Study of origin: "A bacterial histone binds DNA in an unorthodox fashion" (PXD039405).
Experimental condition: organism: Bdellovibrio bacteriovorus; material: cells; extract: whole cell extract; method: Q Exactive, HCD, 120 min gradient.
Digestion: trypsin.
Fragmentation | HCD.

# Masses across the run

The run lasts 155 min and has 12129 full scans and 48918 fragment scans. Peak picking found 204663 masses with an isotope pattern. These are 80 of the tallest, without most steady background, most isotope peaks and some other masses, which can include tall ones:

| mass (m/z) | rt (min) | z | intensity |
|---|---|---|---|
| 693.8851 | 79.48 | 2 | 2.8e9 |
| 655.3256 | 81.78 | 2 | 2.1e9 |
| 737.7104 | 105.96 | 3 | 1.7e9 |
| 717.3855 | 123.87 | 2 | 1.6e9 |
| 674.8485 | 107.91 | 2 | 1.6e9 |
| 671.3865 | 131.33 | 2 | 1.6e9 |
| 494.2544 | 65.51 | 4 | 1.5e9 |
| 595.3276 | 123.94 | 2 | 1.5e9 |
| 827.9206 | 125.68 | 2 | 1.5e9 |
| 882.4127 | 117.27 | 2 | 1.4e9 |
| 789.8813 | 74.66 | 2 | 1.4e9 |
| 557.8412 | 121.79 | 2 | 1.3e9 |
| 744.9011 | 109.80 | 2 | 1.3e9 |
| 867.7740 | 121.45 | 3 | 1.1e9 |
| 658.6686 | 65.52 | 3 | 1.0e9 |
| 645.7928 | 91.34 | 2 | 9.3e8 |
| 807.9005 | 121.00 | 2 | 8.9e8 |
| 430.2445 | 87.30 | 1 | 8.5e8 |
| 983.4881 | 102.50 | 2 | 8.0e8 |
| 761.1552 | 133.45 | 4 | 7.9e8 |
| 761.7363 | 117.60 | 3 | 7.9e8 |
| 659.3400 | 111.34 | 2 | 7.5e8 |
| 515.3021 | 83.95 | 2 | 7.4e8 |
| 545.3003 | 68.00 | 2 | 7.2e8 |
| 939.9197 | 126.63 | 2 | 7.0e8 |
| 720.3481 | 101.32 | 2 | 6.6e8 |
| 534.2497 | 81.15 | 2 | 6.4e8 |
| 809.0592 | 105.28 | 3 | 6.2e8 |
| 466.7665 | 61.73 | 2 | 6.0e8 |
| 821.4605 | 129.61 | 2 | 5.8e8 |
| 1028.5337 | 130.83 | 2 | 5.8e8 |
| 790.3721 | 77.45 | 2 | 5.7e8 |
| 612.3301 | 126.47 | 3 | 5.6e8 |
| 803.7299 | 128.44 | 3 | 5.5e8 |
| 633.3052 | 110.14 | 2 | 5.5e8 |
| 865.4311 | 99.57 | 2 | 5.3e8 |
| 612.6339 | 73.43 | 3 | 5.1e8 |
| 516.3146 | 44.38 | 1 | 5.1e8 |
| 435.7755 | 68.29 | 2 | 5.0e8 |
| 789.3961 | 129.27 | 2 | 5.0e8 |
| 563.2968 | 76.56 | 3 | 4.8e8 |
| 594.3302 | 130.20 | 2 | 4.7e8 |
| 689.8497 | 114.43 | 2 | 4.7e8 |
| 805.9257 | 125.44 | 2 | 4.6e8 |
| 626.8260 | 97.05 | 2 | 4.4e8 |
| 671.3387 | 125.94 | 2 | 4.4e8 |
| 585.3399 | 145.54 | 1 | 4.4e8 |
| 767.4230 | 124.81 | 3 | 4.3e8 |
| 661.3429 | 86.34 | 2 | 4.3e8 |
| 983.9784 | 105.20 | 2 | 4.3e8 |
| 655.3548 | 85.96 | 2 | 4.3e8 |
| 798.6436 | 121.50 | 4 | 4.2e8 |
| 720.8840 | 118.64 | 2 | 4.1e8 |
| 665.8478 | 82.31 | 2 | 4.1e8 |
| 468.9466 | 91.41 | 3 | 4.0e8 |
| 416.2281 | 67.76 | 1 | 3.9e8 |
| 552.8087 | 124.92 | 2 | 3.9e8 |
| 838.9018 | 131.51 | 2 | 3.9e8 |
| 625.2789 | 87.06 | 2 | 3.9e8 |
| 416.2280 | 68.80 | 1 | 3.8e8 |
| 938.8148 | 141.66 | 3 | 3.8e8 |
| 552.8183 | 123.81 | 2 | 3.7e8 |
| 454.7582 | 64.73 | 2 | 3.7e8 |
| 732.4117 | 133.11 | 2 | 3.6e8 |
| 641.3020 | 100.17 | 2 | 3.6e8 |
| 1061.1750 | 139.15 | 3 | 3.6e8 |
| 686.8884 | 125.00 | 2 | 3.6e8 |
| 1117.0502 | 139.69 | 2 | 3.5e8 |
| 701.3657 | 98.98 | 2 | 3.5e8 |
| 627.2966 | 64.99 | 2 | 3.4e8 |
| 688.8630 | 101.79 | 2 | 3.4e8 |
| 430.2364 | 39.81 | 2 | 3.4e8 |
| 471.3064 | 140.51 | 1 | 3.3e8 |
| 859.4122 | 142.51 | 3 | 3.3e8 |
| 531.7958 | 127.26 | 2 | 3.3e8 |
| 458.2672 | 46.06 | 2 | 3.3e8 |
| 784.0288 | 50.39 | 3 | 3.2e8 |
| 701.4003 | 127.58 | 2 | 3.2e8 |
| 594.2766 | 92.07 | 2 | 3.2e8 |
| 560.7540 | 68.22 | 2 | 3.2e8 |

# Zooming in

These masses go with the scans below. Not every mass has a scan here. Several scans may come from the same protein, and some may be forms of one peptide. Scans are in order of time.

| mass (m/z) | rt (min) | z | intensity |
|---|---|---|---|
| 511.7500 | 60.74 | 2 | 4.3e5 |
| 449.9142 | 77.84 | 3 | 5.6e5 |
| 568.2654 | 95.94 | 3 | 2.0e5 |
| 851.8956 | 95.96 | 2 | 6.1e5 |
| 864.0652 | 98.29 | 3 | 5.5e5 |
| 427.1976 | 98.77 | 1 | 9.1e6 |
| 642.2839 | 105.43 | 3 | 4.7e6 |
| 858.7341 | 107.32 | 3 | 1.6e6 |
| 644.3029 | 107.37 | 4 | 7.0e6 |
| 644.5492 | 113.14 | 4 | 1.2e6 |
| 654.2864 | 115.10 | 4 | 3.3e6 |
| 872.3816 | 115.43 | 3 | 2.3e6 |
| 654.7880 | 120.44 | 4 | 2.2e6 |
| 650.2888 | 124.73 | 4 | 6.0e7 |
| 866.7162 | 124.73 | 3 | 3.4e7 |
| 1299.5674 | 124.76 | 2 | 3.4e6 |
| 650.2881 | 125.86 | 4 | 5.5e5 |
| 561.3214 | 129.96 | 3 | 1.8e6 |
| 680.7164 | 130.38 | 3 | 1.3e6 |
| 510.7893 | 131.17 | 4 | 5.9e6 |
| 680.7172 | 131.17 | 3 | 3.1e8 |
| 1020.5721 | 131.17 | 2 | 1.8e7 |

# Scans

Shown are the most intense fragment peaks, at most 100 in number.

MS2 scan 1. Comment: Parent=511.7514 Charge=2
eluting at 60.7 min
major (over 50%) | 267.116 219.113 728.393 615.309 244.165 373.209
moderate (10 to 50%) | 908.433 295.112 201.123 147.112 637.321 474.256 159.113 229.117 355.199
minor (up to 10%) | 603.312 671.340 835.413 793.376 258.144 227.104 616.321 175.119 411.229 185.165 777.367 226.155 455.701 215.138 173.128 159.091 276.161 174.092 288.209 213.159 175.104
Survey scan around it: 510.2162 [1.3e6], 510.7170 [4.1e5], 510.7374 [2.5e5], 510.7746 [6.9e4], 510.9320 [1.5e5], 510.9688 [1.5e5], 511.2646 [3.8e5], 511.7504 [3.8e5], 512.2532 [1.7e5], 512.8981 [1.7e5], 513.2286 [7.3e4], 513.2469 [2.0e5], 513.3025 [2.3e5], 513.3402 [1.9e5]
Annotation: y1 (147.112), y2 (244.165), y3 (373.209), y7 (615.309), y8 (728.393), b2 (295.112), y2-H2O (226.155), y3-H2O (355.199), a2 (267.116), internal EP (227.104)
Call: YMLGGGAEPK, probability 0.99
From: Citrate synthase (citZ, Q6MQB4)

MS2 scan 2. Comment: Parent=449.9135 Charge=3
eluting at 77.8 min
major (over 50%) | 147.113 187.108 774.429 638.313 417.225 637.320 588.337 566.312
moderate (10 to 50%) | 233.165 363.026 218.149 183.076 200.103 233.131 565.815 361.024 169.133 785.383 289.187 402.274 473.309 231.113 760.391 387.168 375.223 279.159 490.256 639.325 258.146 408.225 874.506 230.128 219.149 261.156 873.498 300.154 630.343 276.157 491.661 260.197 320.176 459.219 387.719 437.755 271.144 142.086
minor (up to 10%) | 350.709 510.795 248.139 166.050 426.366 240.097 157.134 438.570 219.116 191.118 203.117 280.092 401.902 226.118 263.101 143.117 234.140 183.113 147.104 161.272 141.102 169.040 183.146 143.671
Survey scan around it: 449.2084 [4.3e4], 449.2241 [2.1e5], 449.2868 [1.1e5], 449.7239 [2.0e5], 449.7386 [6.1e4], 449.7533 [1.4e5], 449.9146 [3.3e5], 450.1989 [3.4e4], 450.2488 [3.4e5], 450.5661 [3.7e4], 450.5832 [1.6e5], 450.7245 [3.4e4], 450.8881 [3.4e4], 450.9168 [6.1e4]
Annotation: y1 (147.113), y2 (218.149), y3 (289.187), y4 (402.274), y5 (473.309), y6 (588.337), y7 (774.429), y7²⁺ (387.719), y8 (873.498), y9²⁺ (510.795), b2 (200.103), b6 (760.391), y10-H2O²⁺ (565.815), y10-NH3²⁺ (566.312), y11-NH3²⁺ (630.343), b2-NH3 (183.076), internal DAL (300.154)
Call: AQQFVK(cm)DALAAK, probability 0.75; alternatively none of these, probability 0.25
From: Citrate synthase (citZ, Q6MQB4), if the peptide is right

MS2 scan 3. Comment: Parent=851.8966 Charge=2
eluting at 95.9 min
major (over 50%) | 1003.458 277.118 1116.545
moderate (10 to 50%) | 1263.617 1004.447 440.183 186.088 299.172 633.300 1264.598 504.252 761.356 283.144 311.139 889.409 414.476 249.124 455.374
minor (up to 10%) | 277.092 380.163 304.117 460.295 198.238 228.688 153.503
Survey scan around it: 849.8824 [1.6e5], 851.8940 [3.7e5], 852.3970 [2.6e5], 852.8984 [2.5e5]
Annotation: y4 (504.252), y5 (633.300), y6 (761.356), y7 (889.409), y8 (1003.458), y9 (1116.545), y10 (1263.617), b2 (277.118), b3 (440.183), a2 (249.124), internal YF-CO (283.144), internal YF (311.139)
Call: FEYFLNQQESQNR, probability 0.99
From: Uncharacterized protein (Bd1555, Q6MMR8)

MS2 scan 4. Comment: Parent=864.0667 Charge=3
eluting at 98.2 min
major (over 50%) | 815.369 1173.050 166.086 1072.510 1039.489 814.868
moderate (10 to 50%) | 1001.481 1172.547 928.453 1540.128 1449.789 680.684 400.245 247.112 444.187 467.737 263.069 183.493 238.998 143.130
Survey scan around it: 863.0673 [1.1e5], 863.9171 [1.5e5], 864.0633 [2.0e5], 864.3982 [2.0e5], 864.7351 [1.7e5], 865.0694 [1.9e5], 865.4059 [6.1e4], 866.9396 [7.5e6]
Annotation: y9 (1039.489), y14²⁺ (814.868), y20²⁺ (1172.547), b2 (247.112), y14²⁺ 13C (815.369), y20²⁺ 13C (1173.050)
Call: VM(ox)DTC(cam)LILHADHELNC(cam)SAFATR, probability 0.60; alternatively none of these, probability 0.40
From: Citrate synthase (citZ, Q6MQB4), if the peptide is right

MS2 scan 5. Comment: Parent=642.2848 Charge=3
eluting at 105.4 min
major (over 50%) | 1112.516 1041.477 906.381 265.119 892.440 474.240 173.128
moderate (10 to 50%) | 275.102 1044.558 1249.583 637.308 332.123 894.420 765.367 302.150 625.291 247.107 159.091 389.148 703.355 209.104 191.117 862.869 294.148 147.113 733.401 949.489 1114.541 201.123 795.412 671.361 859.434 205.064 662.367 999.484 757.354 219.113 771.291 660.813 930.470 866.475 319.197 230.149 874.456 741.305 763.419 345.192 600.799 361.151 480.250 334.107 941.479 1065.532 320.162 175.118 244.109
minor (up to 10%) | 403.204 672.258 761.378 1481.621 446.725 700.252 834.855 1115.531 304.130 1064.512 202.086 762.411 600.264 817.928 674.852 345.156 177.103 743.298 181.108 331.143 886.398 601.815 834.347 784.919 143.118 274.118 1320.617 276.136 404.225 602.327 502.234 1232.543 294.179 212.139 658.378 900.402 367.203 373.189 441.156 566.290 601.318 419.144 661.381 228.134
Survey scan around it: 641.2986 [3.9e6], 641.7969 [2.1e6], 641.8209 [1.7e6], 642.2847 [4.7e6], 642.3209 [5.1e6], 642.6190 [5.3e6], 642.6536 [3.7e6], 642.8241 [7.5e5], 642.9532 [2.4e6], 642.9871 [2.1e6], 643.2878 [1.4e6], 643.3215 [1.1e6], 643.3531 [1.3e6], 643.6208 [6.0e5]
Annotation: nothing assigned
Call: no confident match

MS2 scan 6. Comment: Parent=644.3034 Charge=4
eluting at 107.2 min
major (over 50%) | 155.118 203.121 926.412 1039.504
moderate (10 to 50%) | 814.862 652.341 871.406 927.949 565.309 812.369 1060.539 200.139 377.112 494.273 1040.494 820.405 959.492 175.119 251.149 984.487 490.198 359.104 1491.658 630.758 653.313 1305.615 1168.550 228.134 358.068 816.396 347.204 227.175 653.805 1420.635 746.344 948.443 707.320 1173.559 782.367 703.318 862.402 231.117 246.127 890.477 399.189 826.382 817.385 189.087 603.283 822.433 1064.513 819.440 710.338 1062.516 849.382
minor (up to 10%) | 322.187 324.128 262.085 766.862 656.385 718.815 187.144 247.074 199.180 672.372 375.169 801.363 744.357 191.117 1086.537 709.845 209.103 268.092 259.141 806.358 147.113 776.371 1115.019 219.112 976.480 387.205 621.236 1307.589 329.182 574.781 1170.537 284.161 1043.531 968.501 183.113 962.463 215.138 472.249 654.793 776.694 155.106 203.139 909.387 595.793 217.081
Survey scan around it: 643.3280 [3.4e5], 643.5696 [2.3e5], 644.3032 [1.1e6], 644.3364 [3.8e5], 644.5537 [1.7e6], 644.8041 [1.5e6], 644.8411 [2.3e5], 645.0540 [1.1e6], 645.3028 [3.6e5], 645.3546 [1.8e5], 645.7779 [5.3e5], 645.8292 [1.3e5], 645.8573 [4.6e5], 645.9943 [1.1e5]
Annotation: y1 (175.119), y3 (347.204), y4 (494.273), y5 (565.309), y6 (652.341), y7 (812.369), y8 (926.412), y9 (1039.504), y10 (1168.550), y11 (1305.615), y11²⁺ (653.313), y12 (1420.635), y13 (1491.658), y13²⁺ (746.344), y14²⁺ (814.862), y15²⁺ (871.406), y16²⁺ (927.949), y17²⁺ (984.487), y18²⁺ (1064.513), y19²⁺ (1115.019), b2 (231.117), y2-NH3 (259.141), y8-NH3 (909.387), y14-NH3²⁺ (806.358), y15-H2O²⁺ (862.402), a2 (203.121), internal DT-CO (189.087), internal AF-CO (191.117), internal LI-CO (199.180), internal LN-CO (200.139), internal HA (209.103), internal DT (217.081), internal AF (219.112), internal LI (227.175), internal LN (228.134), internal MD (247.074), internal LH (251.149), internal TC(cam) (262.085), internal LHA (322.187), internal HAD (324.128), internal DTC(cam)-H2O (359.104), internal TC(cam)L (375.169), internal DTC(cam) (377.112), internal C(cam)LI (387.205), internal DTC(cam)L (490.198)
Call: VMDTC(cam)LILHADHELNC(cam)SAFATR, probability 0.99
From: Citrate synthase (citZ, Q6MQB4)

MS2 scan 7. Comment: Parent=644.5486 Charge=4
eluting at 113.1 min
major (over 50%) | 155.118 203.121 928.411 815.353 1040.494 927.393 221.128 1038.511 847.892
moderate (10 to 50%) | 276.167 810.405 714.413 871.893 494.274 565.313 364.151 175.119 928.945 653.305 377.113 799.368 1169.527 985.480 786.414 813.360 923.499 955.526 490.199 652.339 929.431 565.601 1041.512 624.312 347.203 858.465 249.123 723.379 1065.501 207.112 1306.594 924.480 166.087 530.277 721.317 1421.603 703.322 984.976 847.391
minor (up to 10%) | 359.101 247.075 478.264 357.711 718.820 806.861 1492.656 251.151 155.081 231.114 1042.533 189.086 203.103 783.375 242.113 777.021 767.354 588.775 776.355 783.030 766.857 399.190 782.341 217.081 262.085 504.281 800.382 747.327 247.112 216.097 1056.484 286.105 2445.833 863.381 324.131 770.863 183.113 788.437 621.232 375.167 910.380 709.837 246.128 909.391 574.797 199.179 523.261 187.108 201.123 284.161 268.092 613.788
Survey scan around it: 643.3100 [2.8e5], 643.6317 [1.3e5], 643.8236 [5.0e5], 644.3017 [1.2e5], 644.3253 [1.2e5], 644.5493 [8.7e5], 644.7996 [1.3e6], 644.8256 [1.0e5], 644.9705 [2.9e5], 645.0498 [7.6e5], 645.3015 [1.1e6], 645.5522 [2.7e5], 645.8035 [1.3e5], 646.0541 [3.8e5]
Relative to scan 6, the neutral mass is about 0.98 Da heavier. Recurring here: scan 6's b2, y1, y3, y4, y5 and y6. Moved by the same mass: scan 6's y8 to 927.393, y9 to 1040.494, y10 to 1169.527, y11 to 1306.594, y12 to 1421.603.
Annotation: y1 (175.119), y2 (276.167), y3 (347.203), y4 (494.274), y5 (565.313), y6 (652.339), y8 (927.393), y9 (1040.494), y10 (1169.527), y11 (1306.594), y12 (1421.603), y13 (1492.656), y14²⁺ (815.353), y15²⁺ (871.893), y17²⁺ (984.976), b2 (231.114), b20³⁺ (767.354), y8-H2O (909.391), y8-NH3 (910.380), y15-NH3²⁺ (863.381), y18-NH3²⁺ (1056.484), b9-H2O (1065.501), a2 (203.121), internal HAD (324.131), internal DTC(cam)-H2O (359.101), internal TC(cam)L (375.167), internal DTC(cam) (377.113), internal DTC(cam)L (490.199)
Call: VMDTC(cam)LILHADHELN(deam)C(cam)SAFATR, probability 0.98
From: Citrate synthase (citZ, Q6MQB4)

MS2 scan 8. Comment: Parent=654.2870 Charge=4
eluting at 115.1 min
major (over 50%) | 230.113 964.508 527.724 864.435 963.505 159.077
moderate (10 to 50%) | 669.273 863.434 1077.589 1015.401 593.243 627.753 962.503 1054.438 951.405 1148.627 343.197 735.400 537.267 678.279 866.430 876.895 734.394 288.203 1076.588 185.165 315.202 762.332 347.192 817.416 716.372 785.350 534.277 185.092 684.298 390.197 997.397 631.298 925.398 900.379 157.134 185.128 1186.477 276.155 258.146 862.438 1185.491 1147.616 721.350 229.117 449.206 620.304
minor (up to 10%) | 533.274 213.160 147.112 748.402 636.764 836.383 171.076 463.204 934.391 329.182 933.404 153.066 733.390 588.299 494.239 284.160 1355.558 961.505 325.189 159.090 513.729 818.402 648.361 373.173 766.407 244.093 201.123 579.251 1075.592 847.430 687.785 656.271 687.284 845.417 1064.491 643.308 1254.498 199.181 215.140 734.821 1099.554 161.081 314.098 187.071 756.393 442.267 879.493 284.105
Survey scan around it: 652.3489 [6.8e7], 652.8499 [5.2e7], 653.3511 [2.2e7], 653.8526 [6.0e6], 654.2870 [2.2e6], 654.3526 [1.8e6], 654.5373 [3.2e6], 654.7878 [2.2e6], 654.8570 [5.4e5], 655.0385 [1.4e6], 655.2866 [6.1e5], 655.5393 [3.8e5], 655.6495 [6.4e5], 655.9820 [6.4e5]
Annotation: y1 (147.112), y2 (276.155), y3 (390.197), y4 (537.267), y5 (684.298), y6 (785.350), y7 (900.379), y8 (1015.401), b2 (187.071), b3 (244.093), b5 (494.239), b6 (631.298), b7 (762.332), b8 (925.398), b8²⁺ (463.204), b9 (1054.438), b9²⁺ (527.724), b10 (1185.491), b10²⁺ (593.243), b11²⁺ (636.764), b12²⁺ (687.284), y2-H2O (258.146), y3-NH3 (373.173), y5-CH4SO (620.304), y6-CH4SO (721.350), y7-CH4SO (836.383), y8-CH4SO (951.405), y8-H2O (997.397), y9-CH4SO (1064.491), b11-H2O (1254.498), b11-H2O²⁺ (627.753), b12-H2O (1355.558), b12-H2O²⁺ (678.279), b13-H2O²⁺ (734.821), a2 (159.077), b12²⁺ 13C (687.785)
Call: DAGIHHMYEMSTLIDDTM(ox)FNEK, probability 0.99
From: Citrate synthase (citZ, Q6MQB4)

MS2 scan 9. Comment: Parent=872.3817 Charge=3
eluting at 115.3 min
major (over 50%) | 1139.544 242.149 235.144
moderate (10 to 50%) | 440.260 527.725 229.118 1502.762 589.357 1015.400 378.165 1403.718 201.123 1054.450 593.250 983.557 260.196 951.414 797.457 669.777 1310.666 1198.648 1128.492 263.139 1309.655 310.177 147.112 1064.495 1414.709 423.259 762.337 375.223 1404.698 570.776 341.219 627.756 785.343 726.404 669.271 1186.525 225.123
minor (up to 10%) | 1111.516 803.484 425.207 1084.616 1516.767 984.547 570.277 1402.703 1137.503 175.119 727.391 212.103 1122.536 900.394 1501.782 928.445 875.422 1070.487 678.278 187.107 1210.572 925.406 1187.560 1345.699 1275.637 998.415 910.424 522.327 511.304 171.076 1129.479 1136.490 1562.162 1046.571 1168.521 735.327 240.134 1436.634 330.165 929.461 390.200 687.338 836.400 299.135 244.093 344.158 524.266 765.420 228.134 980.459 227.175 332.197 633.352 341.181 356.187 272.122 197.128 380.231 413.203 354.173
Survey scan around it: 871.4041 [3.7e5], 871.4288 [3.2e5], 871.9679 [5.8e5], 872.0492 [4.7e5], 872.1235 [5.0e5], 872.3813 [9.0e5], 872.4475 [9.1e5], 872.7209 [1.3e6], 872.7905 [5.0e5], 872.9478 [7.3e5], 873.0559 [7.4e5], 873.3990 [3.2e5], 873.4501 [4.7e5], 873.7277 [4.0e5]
Annotation: y1 (147.112), y3 (390.200), y6 (785.343), y7 (900.394), y8 (1015.400), y9 (1128.492), y18²⁺ (1129.479), b3 (244.093), b7 (762.337), b8 (925.406), b9 (1054.450), b9²⁺ (527.725), b10²⁺ (593.250), y8-CH4SO (951.414), y9-CH4SO (1064.495), b11-H2O²⁺ (627.756), b12-H2O²⁺ (678.278)
Call: DAGIHHMYEMSTLIDDTM(ox)FNEK isolated at M+1, probability 0.99
From: Citrate synthase (citZ, Q6MQB4)

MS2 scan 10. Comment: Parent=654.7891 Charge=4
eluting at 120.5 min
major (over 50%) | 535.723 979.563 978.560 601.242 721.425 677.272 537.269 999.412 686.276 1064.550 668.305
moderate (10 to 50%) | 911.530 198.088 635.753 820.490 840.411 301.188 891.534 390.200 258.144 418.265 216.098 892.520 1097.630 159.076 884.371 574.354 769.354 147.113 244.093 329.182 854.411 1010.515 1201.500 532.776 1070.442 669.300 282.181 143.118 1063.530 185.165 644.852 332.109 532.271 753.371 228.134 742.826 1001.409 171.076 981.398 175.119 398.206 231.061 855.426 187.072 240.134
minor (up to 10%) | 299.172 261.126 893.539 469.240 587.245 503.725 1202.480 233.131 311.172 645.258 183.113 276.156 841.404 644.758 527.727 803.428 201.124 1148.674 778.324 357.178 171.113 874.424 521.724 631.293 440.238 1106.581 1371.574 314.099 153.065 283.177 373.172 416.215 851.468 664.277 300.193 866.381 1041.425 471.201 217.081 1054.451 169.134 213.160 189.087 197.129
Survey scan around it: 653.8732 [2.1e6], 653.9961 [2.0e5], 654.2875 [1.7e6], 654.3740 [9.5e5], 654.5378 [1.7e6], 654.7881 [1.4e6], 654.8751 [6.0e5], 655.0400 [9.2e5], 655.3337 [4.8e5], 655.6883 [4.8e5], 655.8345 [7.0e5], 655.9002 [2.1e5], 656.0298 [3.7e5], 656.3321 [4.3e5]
Annotation: y1 (147.113), y2 (276.156), y3 (390.200), y4 (537.269), y5 (668.305), y6 (769.354), y7 (884.371), y8 (999.412), b2 (187.072), b3 (244.093), b4 (357.178), b6 (631.293), b7 (778.324), b8²⁺ (471.201), b9 (1070.442), b9²⁺ (535.723), b10²⁺ (601.242), b11²⁺ (644.758), y2-H2O (258.144), y3-NH3 (373.172), y7-H2O (866.381), y8-H2O (981.398), b11-H2O²⁺ (635.753), b12-H2O²⁺ (686.276), b13-H2O²⁺ (742.826), a2 (159.076), a3 (216.098), a4 (329.182), internal DDT-H2O (314.099), internal DDT (332.109), b11²⁺ 13C (645.258)
Call: DAGIHHM(ox)YEMSTLIDDTMFNEK isolated at M+2, probability 0.98
From: Citrate synthase (citZ, Q6MQB4)

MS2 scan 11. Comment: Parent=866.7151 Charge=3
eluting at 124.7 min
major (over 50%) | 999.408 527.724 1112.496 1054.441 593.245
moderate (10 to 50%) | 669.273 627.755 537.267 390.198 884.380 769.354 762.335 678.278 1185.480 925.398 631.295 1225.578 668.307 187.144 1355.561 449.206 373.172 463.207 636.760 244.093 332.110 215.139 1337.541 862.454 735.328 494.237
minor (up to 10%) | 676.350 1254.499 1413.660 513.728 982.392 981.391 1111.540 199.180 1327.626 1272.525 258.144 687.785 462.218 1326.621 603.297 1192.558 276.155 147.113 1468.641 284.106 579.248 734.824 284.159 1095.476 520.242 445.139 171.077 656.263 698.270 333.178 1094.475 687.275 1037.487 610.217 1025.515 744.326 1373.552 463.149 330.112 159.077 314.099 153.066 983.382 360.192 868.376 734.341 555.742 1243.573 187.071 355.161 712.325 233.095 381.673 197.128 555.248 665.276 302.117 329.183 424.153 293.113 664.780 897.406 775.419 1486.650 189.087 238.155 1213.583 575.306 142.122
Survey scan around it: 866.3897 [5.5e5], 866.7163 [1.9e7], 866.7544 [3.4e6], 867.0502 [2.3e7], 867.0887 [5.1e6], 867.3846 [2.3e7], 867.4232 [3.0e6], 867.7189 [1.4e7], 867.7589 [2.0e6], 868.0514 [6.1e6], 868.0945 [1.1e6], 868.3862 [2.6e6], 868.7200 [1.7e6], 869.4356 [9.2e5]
Compared with scan 8, the neutral mass is about 16.00 Da lighter. Shared peaks include scan 8's b9²⁺, b10, b10²⁺, b11²⁺, y1, y2, y3 and y4. Shifted by that mass: scan 8's y5 to 668.307, y6 to 769.354, y7 to 884.380, y8 to 999.408.
Annotation: y1 (147.113), y2 (276.155), y3 (390.198), y4 (537.267), y5 (668.307), y6 (769.354), y7 (884.380), y8 (999.408), y9 (1112.496), y10 (1225.578), y11 (1326.621), y12 (1413.660), b2 (187.071), b3 (244.093), b5 (494.237), b6 (631.295), b7 (762.335), b7²⁺ (381.673), b8 (925.398), b8²⁺ (463.207), b9 (1054.441), b9²⁺ (527.724), b10 (1185.480), b10²⁺ (593.245), b11 (1272.525), b11²⁺ (636.760), b12 (1373.552), b13 (1486.650), y2-H2O (258.144), y3-NH3 (373.172), y4-NH3 (520.242), y8-H2O (981.391), y9-H2O (1094.475), y9-NH3 (1095.476), b7-H2O (744.326), b11-H2O (1254.499), b11-H2O²⁺ (627.755), b12-H2O (1355.561), b12-H2O²⁺ (678.278), b13-H2O (1468.641), b13-H2O²⁺ (734.824), a2 (159.077), a6 (603.297), a7 (734.341), a8 (897.406), internal ST-H2O (171.077), internal TL-CO (187.144), internal ST (189.087), internal TL-H2O (197.128), internal TL (215.139), internal TM (233.095), internal YE (293.113), internal DDT-H2O (314.099), internal DDT (332.110), internal MYE (424.153), internal DDTM (463.149), b13-H2O²⁺ 13C (735.328), y8-H2O 13C (982.392), y11 13C (1327.626)
Call: DAGIHHMYEMSTLIDDTMFNEK, probability 0.99
From: Citrate synthase (citZ, Q6MQB4)

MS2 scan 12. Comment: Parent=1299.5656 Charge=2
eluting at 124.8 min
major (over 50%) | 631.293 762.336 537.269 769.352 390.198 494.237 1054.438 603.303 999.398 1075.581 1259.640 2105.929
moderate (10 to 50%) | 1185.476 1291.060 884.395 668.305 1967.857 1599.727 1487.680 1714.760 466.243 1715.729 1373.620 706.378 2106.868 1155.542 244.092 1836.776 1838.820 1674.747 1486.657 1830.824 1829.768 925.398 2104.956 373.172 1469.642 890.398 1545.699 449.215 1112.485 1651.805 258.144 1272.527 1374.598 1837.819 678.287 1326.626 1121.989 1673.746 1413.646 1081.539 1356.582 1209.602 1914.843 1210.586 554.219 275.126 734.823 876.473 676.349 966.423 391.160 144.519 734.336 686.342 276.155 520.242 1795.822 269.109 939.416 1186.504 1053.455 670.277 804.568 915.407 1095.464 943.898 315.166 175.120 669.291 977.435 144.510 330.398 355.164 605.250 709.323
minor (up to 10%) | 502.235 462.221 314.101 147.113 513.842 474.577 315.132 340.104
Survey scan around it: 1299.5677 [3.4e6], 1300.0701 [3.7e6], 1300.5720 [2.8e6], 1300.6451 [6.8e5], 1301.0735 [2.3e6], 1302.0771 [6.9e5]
Same neutral mass as scan 11, in a different charge state and at about the same time. Recurring here: that scan's y4, y5, y6, y7, y8, y9, y11 and y12.
Annotation: y1 (147.113), y2 (276.155), y3 (390.198), y4 (537.269), y5 (668.305), y6 (769.352), y7 (884.395), y8 (999.398), y9 (1112.485), y11 (1326.626), y12 (1413.646), y14 (1673.746), y15 (1836.776), y16 (1967.857), b3 (244.092), b5 (494.237), b6 (631.293), b7 (762.336), b8 (925.398), b9 (1054.438), b10 (1185.476), b11 (1272.527), b13 (1486.657), b14 (1599.727), b15 (1714.760), b16 (1829.768), b16²⁺ (915.407), y2-H2O (258.144), y3-NH3 (373.172), y4-NH3 (520.242), y9-NH3 (1095.464), b12-H2O²⁺ (678.287), b13-H2O²⁺ (734.823), a5 (466.243), a6 (603.303), a7 (734.336), precursor-NH3²⁺ (1291.060), internal HH (275.126), internal FNE (391.160), y14 13C (1674.747)
Call: DAGIHHMYEMSTLIDDTMFNEK, probability 0.99
From: Citrate synthase (citZ, Q6MQB4)

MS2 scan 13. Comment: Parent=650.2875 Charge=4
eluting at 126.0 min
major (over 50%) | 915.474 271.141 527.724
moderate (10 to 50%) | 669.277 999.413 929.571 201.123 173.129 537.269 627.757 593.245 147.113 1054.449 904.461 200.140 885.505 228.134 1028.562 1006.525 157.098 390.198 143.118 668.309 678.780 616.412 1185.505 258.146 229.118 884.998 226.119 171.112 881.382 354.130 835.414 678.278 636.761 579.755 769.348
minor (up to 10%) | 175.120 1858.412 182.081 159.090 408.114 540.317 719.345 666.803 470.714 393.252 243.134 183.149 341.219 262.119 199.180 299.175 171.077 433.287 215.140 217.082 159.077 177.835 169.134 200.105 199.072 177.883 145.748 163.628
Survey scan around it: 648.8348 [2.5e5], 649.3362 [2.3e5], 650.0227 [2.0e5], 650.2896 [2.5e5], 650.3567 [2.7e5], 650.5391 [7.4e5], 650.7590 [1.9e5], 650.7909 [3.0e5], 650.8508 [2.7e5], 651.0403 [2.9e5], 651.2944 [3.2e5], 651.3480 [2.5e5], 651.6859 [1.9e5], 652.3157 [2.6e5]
Same neutral mass as scan 11, in a different charge state. The peaks in common include scan 11's b10²⁺, b11²⁺, y1, y3, y4, y5, y6 and y8.
Annotation: y1 (147.113), y3 (390.198), y4 (537.269), y5 (668.309), y6 (769.348), y8 (999.413), b9 (1054.449), b9²⁺ (527.724), b10²⁺ (593.245), b11²⁺ (636.761), y2-H2O (258.146), b11-H2O²⁺ (627.757), b12-H2O²⁺ (678.278), a2 (159.077), b12-H2O²⁺ 13C (678.780)
Call: DAGIHHMYEMSTLIDDTMFNEK, probability 0.90
From: Citrate synthase (citZ, Q6MQB4)

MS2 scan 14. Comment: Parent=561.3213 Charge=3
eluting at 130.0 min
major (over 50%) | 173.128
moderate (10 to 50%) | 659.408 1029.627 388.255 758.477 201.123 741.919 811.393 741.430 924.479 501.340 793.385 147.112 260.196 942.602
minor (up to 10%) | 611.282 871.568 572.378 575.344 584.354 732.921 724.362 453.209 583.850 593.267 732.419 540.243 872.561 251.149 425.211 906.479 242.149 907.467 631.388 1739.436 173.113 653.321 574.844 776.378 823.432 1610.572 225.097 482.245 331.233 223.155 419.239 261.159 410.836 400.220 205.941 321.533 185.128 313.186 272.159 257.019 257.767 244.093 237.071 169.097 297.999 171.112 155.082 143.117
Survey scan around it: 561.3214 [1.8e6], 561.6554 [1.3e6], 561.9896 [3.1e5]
Annotation: y1 (147.112), y2 (260.196), y3 (331.233), y4 (388.255), y5 (501.340), y6 (572.378), y7 (659.408), y8 (758.477), y9 (871.568), y10 (942.602), y11 (1029.627), y12²⁺ (583.850), y15²⁺ (741.430), b2 (201.123), b6 (653.321), b8 (811.393), b9 (924.479), y12-H2O²⁺ (574.844), y12-NH3²⁺ (575.344), y13-H2O²⁺ (631.388), y15-H2O²⁺ (732.419), b8-H2O (793.385), b9-H2O (906.479), a2 (173.128), internal IG-CO (143.117), internal IG (171.112), internal AI (185.128), internal LH-CO (223.155), internal HS (225.097), internal AIG (242.149), internal LH (251.149), internal SAI (272.159), internal AIGA (313.186), internal SDLH (453.209), y12²⁺ 13C (584.354), y15-H2O²⁺ 13C (732.921)
Call: SLSDLHSAIVSAIGALK, probability 0.99
From: Citrate synthase (citZ, Q6MQB4)

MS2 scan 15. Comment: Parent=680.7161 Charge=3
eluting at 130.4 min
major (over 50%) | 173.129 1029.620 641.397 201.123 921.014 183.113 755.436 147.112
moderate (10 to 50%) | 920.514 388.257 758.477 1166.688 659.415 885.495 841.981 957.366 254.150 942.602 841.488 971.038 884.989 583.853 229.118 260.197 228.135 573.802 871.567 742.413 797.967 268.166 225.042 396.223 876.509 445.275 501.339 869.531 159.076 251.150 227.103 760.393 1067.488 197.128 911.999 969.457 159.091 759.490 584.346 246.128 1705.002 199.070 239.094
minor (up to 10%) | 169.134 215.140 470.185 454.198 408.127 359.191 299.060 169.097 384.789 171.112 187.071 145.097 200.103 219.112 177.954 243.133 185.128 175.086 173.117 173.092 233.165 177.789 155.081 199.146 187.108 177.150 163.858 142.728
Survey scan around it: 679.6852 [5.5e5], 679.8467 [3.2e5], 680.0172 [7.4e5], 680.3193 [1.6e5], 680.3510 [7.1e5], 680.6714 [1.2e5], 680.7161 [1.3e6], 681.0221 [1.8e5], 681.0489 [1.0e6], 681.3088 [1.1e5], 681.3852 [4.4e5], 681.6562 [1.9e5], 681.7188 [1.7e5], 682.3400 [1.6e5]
Relative to scan 14, this peptide measures about 358.18 Da heavier. Recurring here: scan 14's y4, y5, y7, y8, y9, y10, y11 and y12²⁺. Moved by the same mass, divided by the ion's charge: scan 14's y15²⁺ to 920.514 (y19²⁺ here).
Annotation: y1 (147.112), y2 (260.197), y4 (388.257), y5 (501.339), y7 (659.415), y8 (758.477), y9 (871.567), y10 (942.602), y11 (1029.620), y12 (1166.688), y12²⁺ (583.853), y16²⁺ (797.967), y17²⁺ (841.488), y18²⁺ (884.989), y19²⁺ (920.514), y20²⁺ (971.038), b2 (201.123), b4 (359.191), y7-H2O (641.397), y19-NH3²⁺ (911.999), b2-H2O (183.113), b3-H2O (254.150), a2 (173.129), internal TA-CO (145.097), internal TA-H2O (155.081), internal AS (159.076), internal VS-H2O (169.097), internal IG (171.112), internal TA (173.092), internal AI (185.128), internal VS (187.108), internal DL (229.118), internal LH (251.150), y18²⁺ 13C (885.495), y19²⁺ 13C (921.014)
Call: VTASSLSDLHSAIVSAIGALK, probability 0.99
From: Citrate synthase (citZ, Q6MQB4)

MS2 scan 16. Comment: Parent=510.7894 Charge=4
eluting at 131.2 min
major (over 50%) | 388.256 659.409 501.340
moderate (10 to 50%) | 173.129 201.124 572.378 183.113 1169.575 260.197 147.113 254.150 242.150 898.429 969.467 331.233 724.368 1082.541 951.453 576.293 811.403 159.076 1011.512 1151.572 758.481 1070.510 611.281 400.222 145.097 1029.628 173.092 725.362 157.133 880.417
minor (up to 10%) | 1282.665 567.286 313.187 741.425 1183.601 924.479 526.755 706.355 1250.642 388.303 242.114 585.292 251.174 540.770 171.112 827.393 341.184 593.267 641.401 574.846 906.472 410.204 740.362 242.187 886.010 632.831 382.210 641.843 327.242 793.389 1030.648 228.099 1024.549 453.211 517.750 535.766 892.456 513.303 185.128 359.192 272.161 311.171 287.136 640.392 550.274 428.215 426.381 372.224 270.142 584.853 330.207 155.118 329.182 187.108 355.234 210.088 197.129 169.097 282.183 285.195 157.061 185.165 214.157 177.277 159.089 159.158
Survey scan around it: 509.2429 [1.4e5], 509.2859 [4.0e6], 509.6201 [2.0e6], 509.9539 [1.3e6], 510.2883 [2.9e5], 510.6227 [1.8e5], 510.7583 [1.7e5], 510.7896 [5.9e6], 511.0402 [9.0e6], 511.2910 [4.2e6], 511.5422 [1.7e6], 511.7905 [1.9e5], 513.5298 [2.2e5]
Same neutral mass as scan 15, in a different charge state. Shared peaks include scan 15's b4, y1, y2, y4, y5, y7, y8 and y11.
Annotation: y1 (147.113), y2 (260.197), y3 (331.233), y4 (388.256), y5 (501.340), y5²⁺ (251.174), y6 (572.378), y7 (659.409), y7²⁺ (330.207), y8 (758.481), y11 (1029.628), y13²⁺ (640.392), y15²⁺ (741.425), b2 (201.124), b3 (272.161), b4 (359.192), b10 (1011.512), b12 (1169.575), b12²⁺ (585.292), b13 (1282.665), b13²⁺ (641.843), y2-H2O (242.187), y7-H2O (641.401), y12-H2O²⁺ (574.846), b2-H2O (183.113), b3-H2O (254.150), b4-H2O (341.184), b5-H2O (428.215), b11-H2O²⁺ (540.770), b12-H2O (1151.572), b12-H2O²⁺ (576.293), b13-H2O²⁺ (632.831), a2 (173.129), internal TA-CO (145.097), internal AI-CO (157.133), internal AS (159.076), internal VS-H2O (169.097), internal IG (171.112), internal TA (173.092), internal AI (185.128), internal VS (187.108), internal AIG (242.150), internal AIGA (313.187), internal SAIG (329.182), internal IGAL (355.234), internal SDLH (453.211)
Call: VTASSLSDLHSAIVSAIGALK, probability 0.98
From: Citrate synthase (citZ, Q6MQB4)

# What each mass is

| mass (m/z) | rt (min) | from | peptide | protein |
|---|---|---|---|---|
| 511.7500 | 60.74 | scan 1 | YMLGGGAEPK | citZ |
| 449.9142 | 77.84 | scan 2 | AQQFVK(cm)DALAAK (uncertain) | citZ, if the peptide is right |
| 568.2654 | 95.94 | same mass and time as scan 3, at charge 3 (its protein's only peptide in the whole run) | FEYFLNQQESQNR | Uncharacterized protein (Q6MMR8) (rests on one peptide) |
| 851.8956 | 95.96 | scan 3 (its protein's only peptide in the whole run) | FEYFLNQQESQNR | Uncharacterized protein (Q6MMR8) (rests on one peptide) |
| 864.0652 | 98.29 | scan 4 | VM(ox)DTC(cam)LILHADHELNC(cam)SAFATR (uncertain) | citZ, if the peptide is right |
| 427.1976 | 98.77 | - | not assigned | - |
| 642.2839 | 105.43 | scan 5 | not assigned | - |
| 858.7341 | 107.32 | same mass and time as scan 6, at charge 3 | VMDTC(cam)LILHADHELNC(cam)SAFATR | citZ |
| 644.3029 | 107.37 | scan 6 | VMDTC(cam)LILHADHELNC(cam)SAFATR | citZ |
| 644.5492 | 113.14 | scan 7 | VMDTC(cam)LILHADHELN(deam)C(cam)SAFATR | citZ |
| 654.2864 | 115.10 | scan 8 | DAGIHHMYEMSTLIDDTM(ox)FNEK | citZ |
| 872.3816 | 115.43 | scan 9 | DAGIHHMYEMSTLIDDTM(ox)FNEK isolated at M+1 | citZ |
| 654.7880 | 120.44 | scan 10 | DAGIHHM(ox)YEMSTLIDDTMFNEK isolated at M+2 | citZ |
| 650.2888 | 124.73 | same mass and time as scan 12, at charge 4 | DAGIHHMYEMSTLIDDTMFNEK | citZ |
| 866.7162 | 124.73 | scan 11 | DAGIHHMYEMSTLIDDTMFNEK | citZ |
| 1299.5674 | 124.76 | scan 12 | DAGIHHMYEMSTLIDDTMFNEK | citZ |
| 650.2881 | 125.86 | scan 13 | DAGIHHMYEMSTLIDDTMFNEK | citZ |
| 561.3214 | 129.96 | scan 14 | SLSDLHSAIVSAIGALK | citZ |
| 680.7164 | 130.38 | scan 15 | VTASSLSDLHSAIVSAIGALK | citZ |
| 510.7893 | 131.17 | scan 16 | VTASSLSDLHSAIVSAIGALK | citZ |
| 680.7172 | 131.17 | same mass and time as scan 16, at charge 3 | VTASSLSDLHSAIVSAIGALK | citZ |
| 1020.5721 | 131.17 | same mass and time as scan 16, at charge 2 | VTASSLSDLHSAIVSAIGALK | citZ |

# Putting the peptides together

- Scans 1, 6, 7, 8, 9, 10, 11, 12, 13, 14, 15 and 16: 5 peptides of Citrate synthase (citZ, Q6MQB4). These scans cover residues 165-174, 180-222 and 288-309 of its 379 residues. Scans 2 and 4 may belong here too.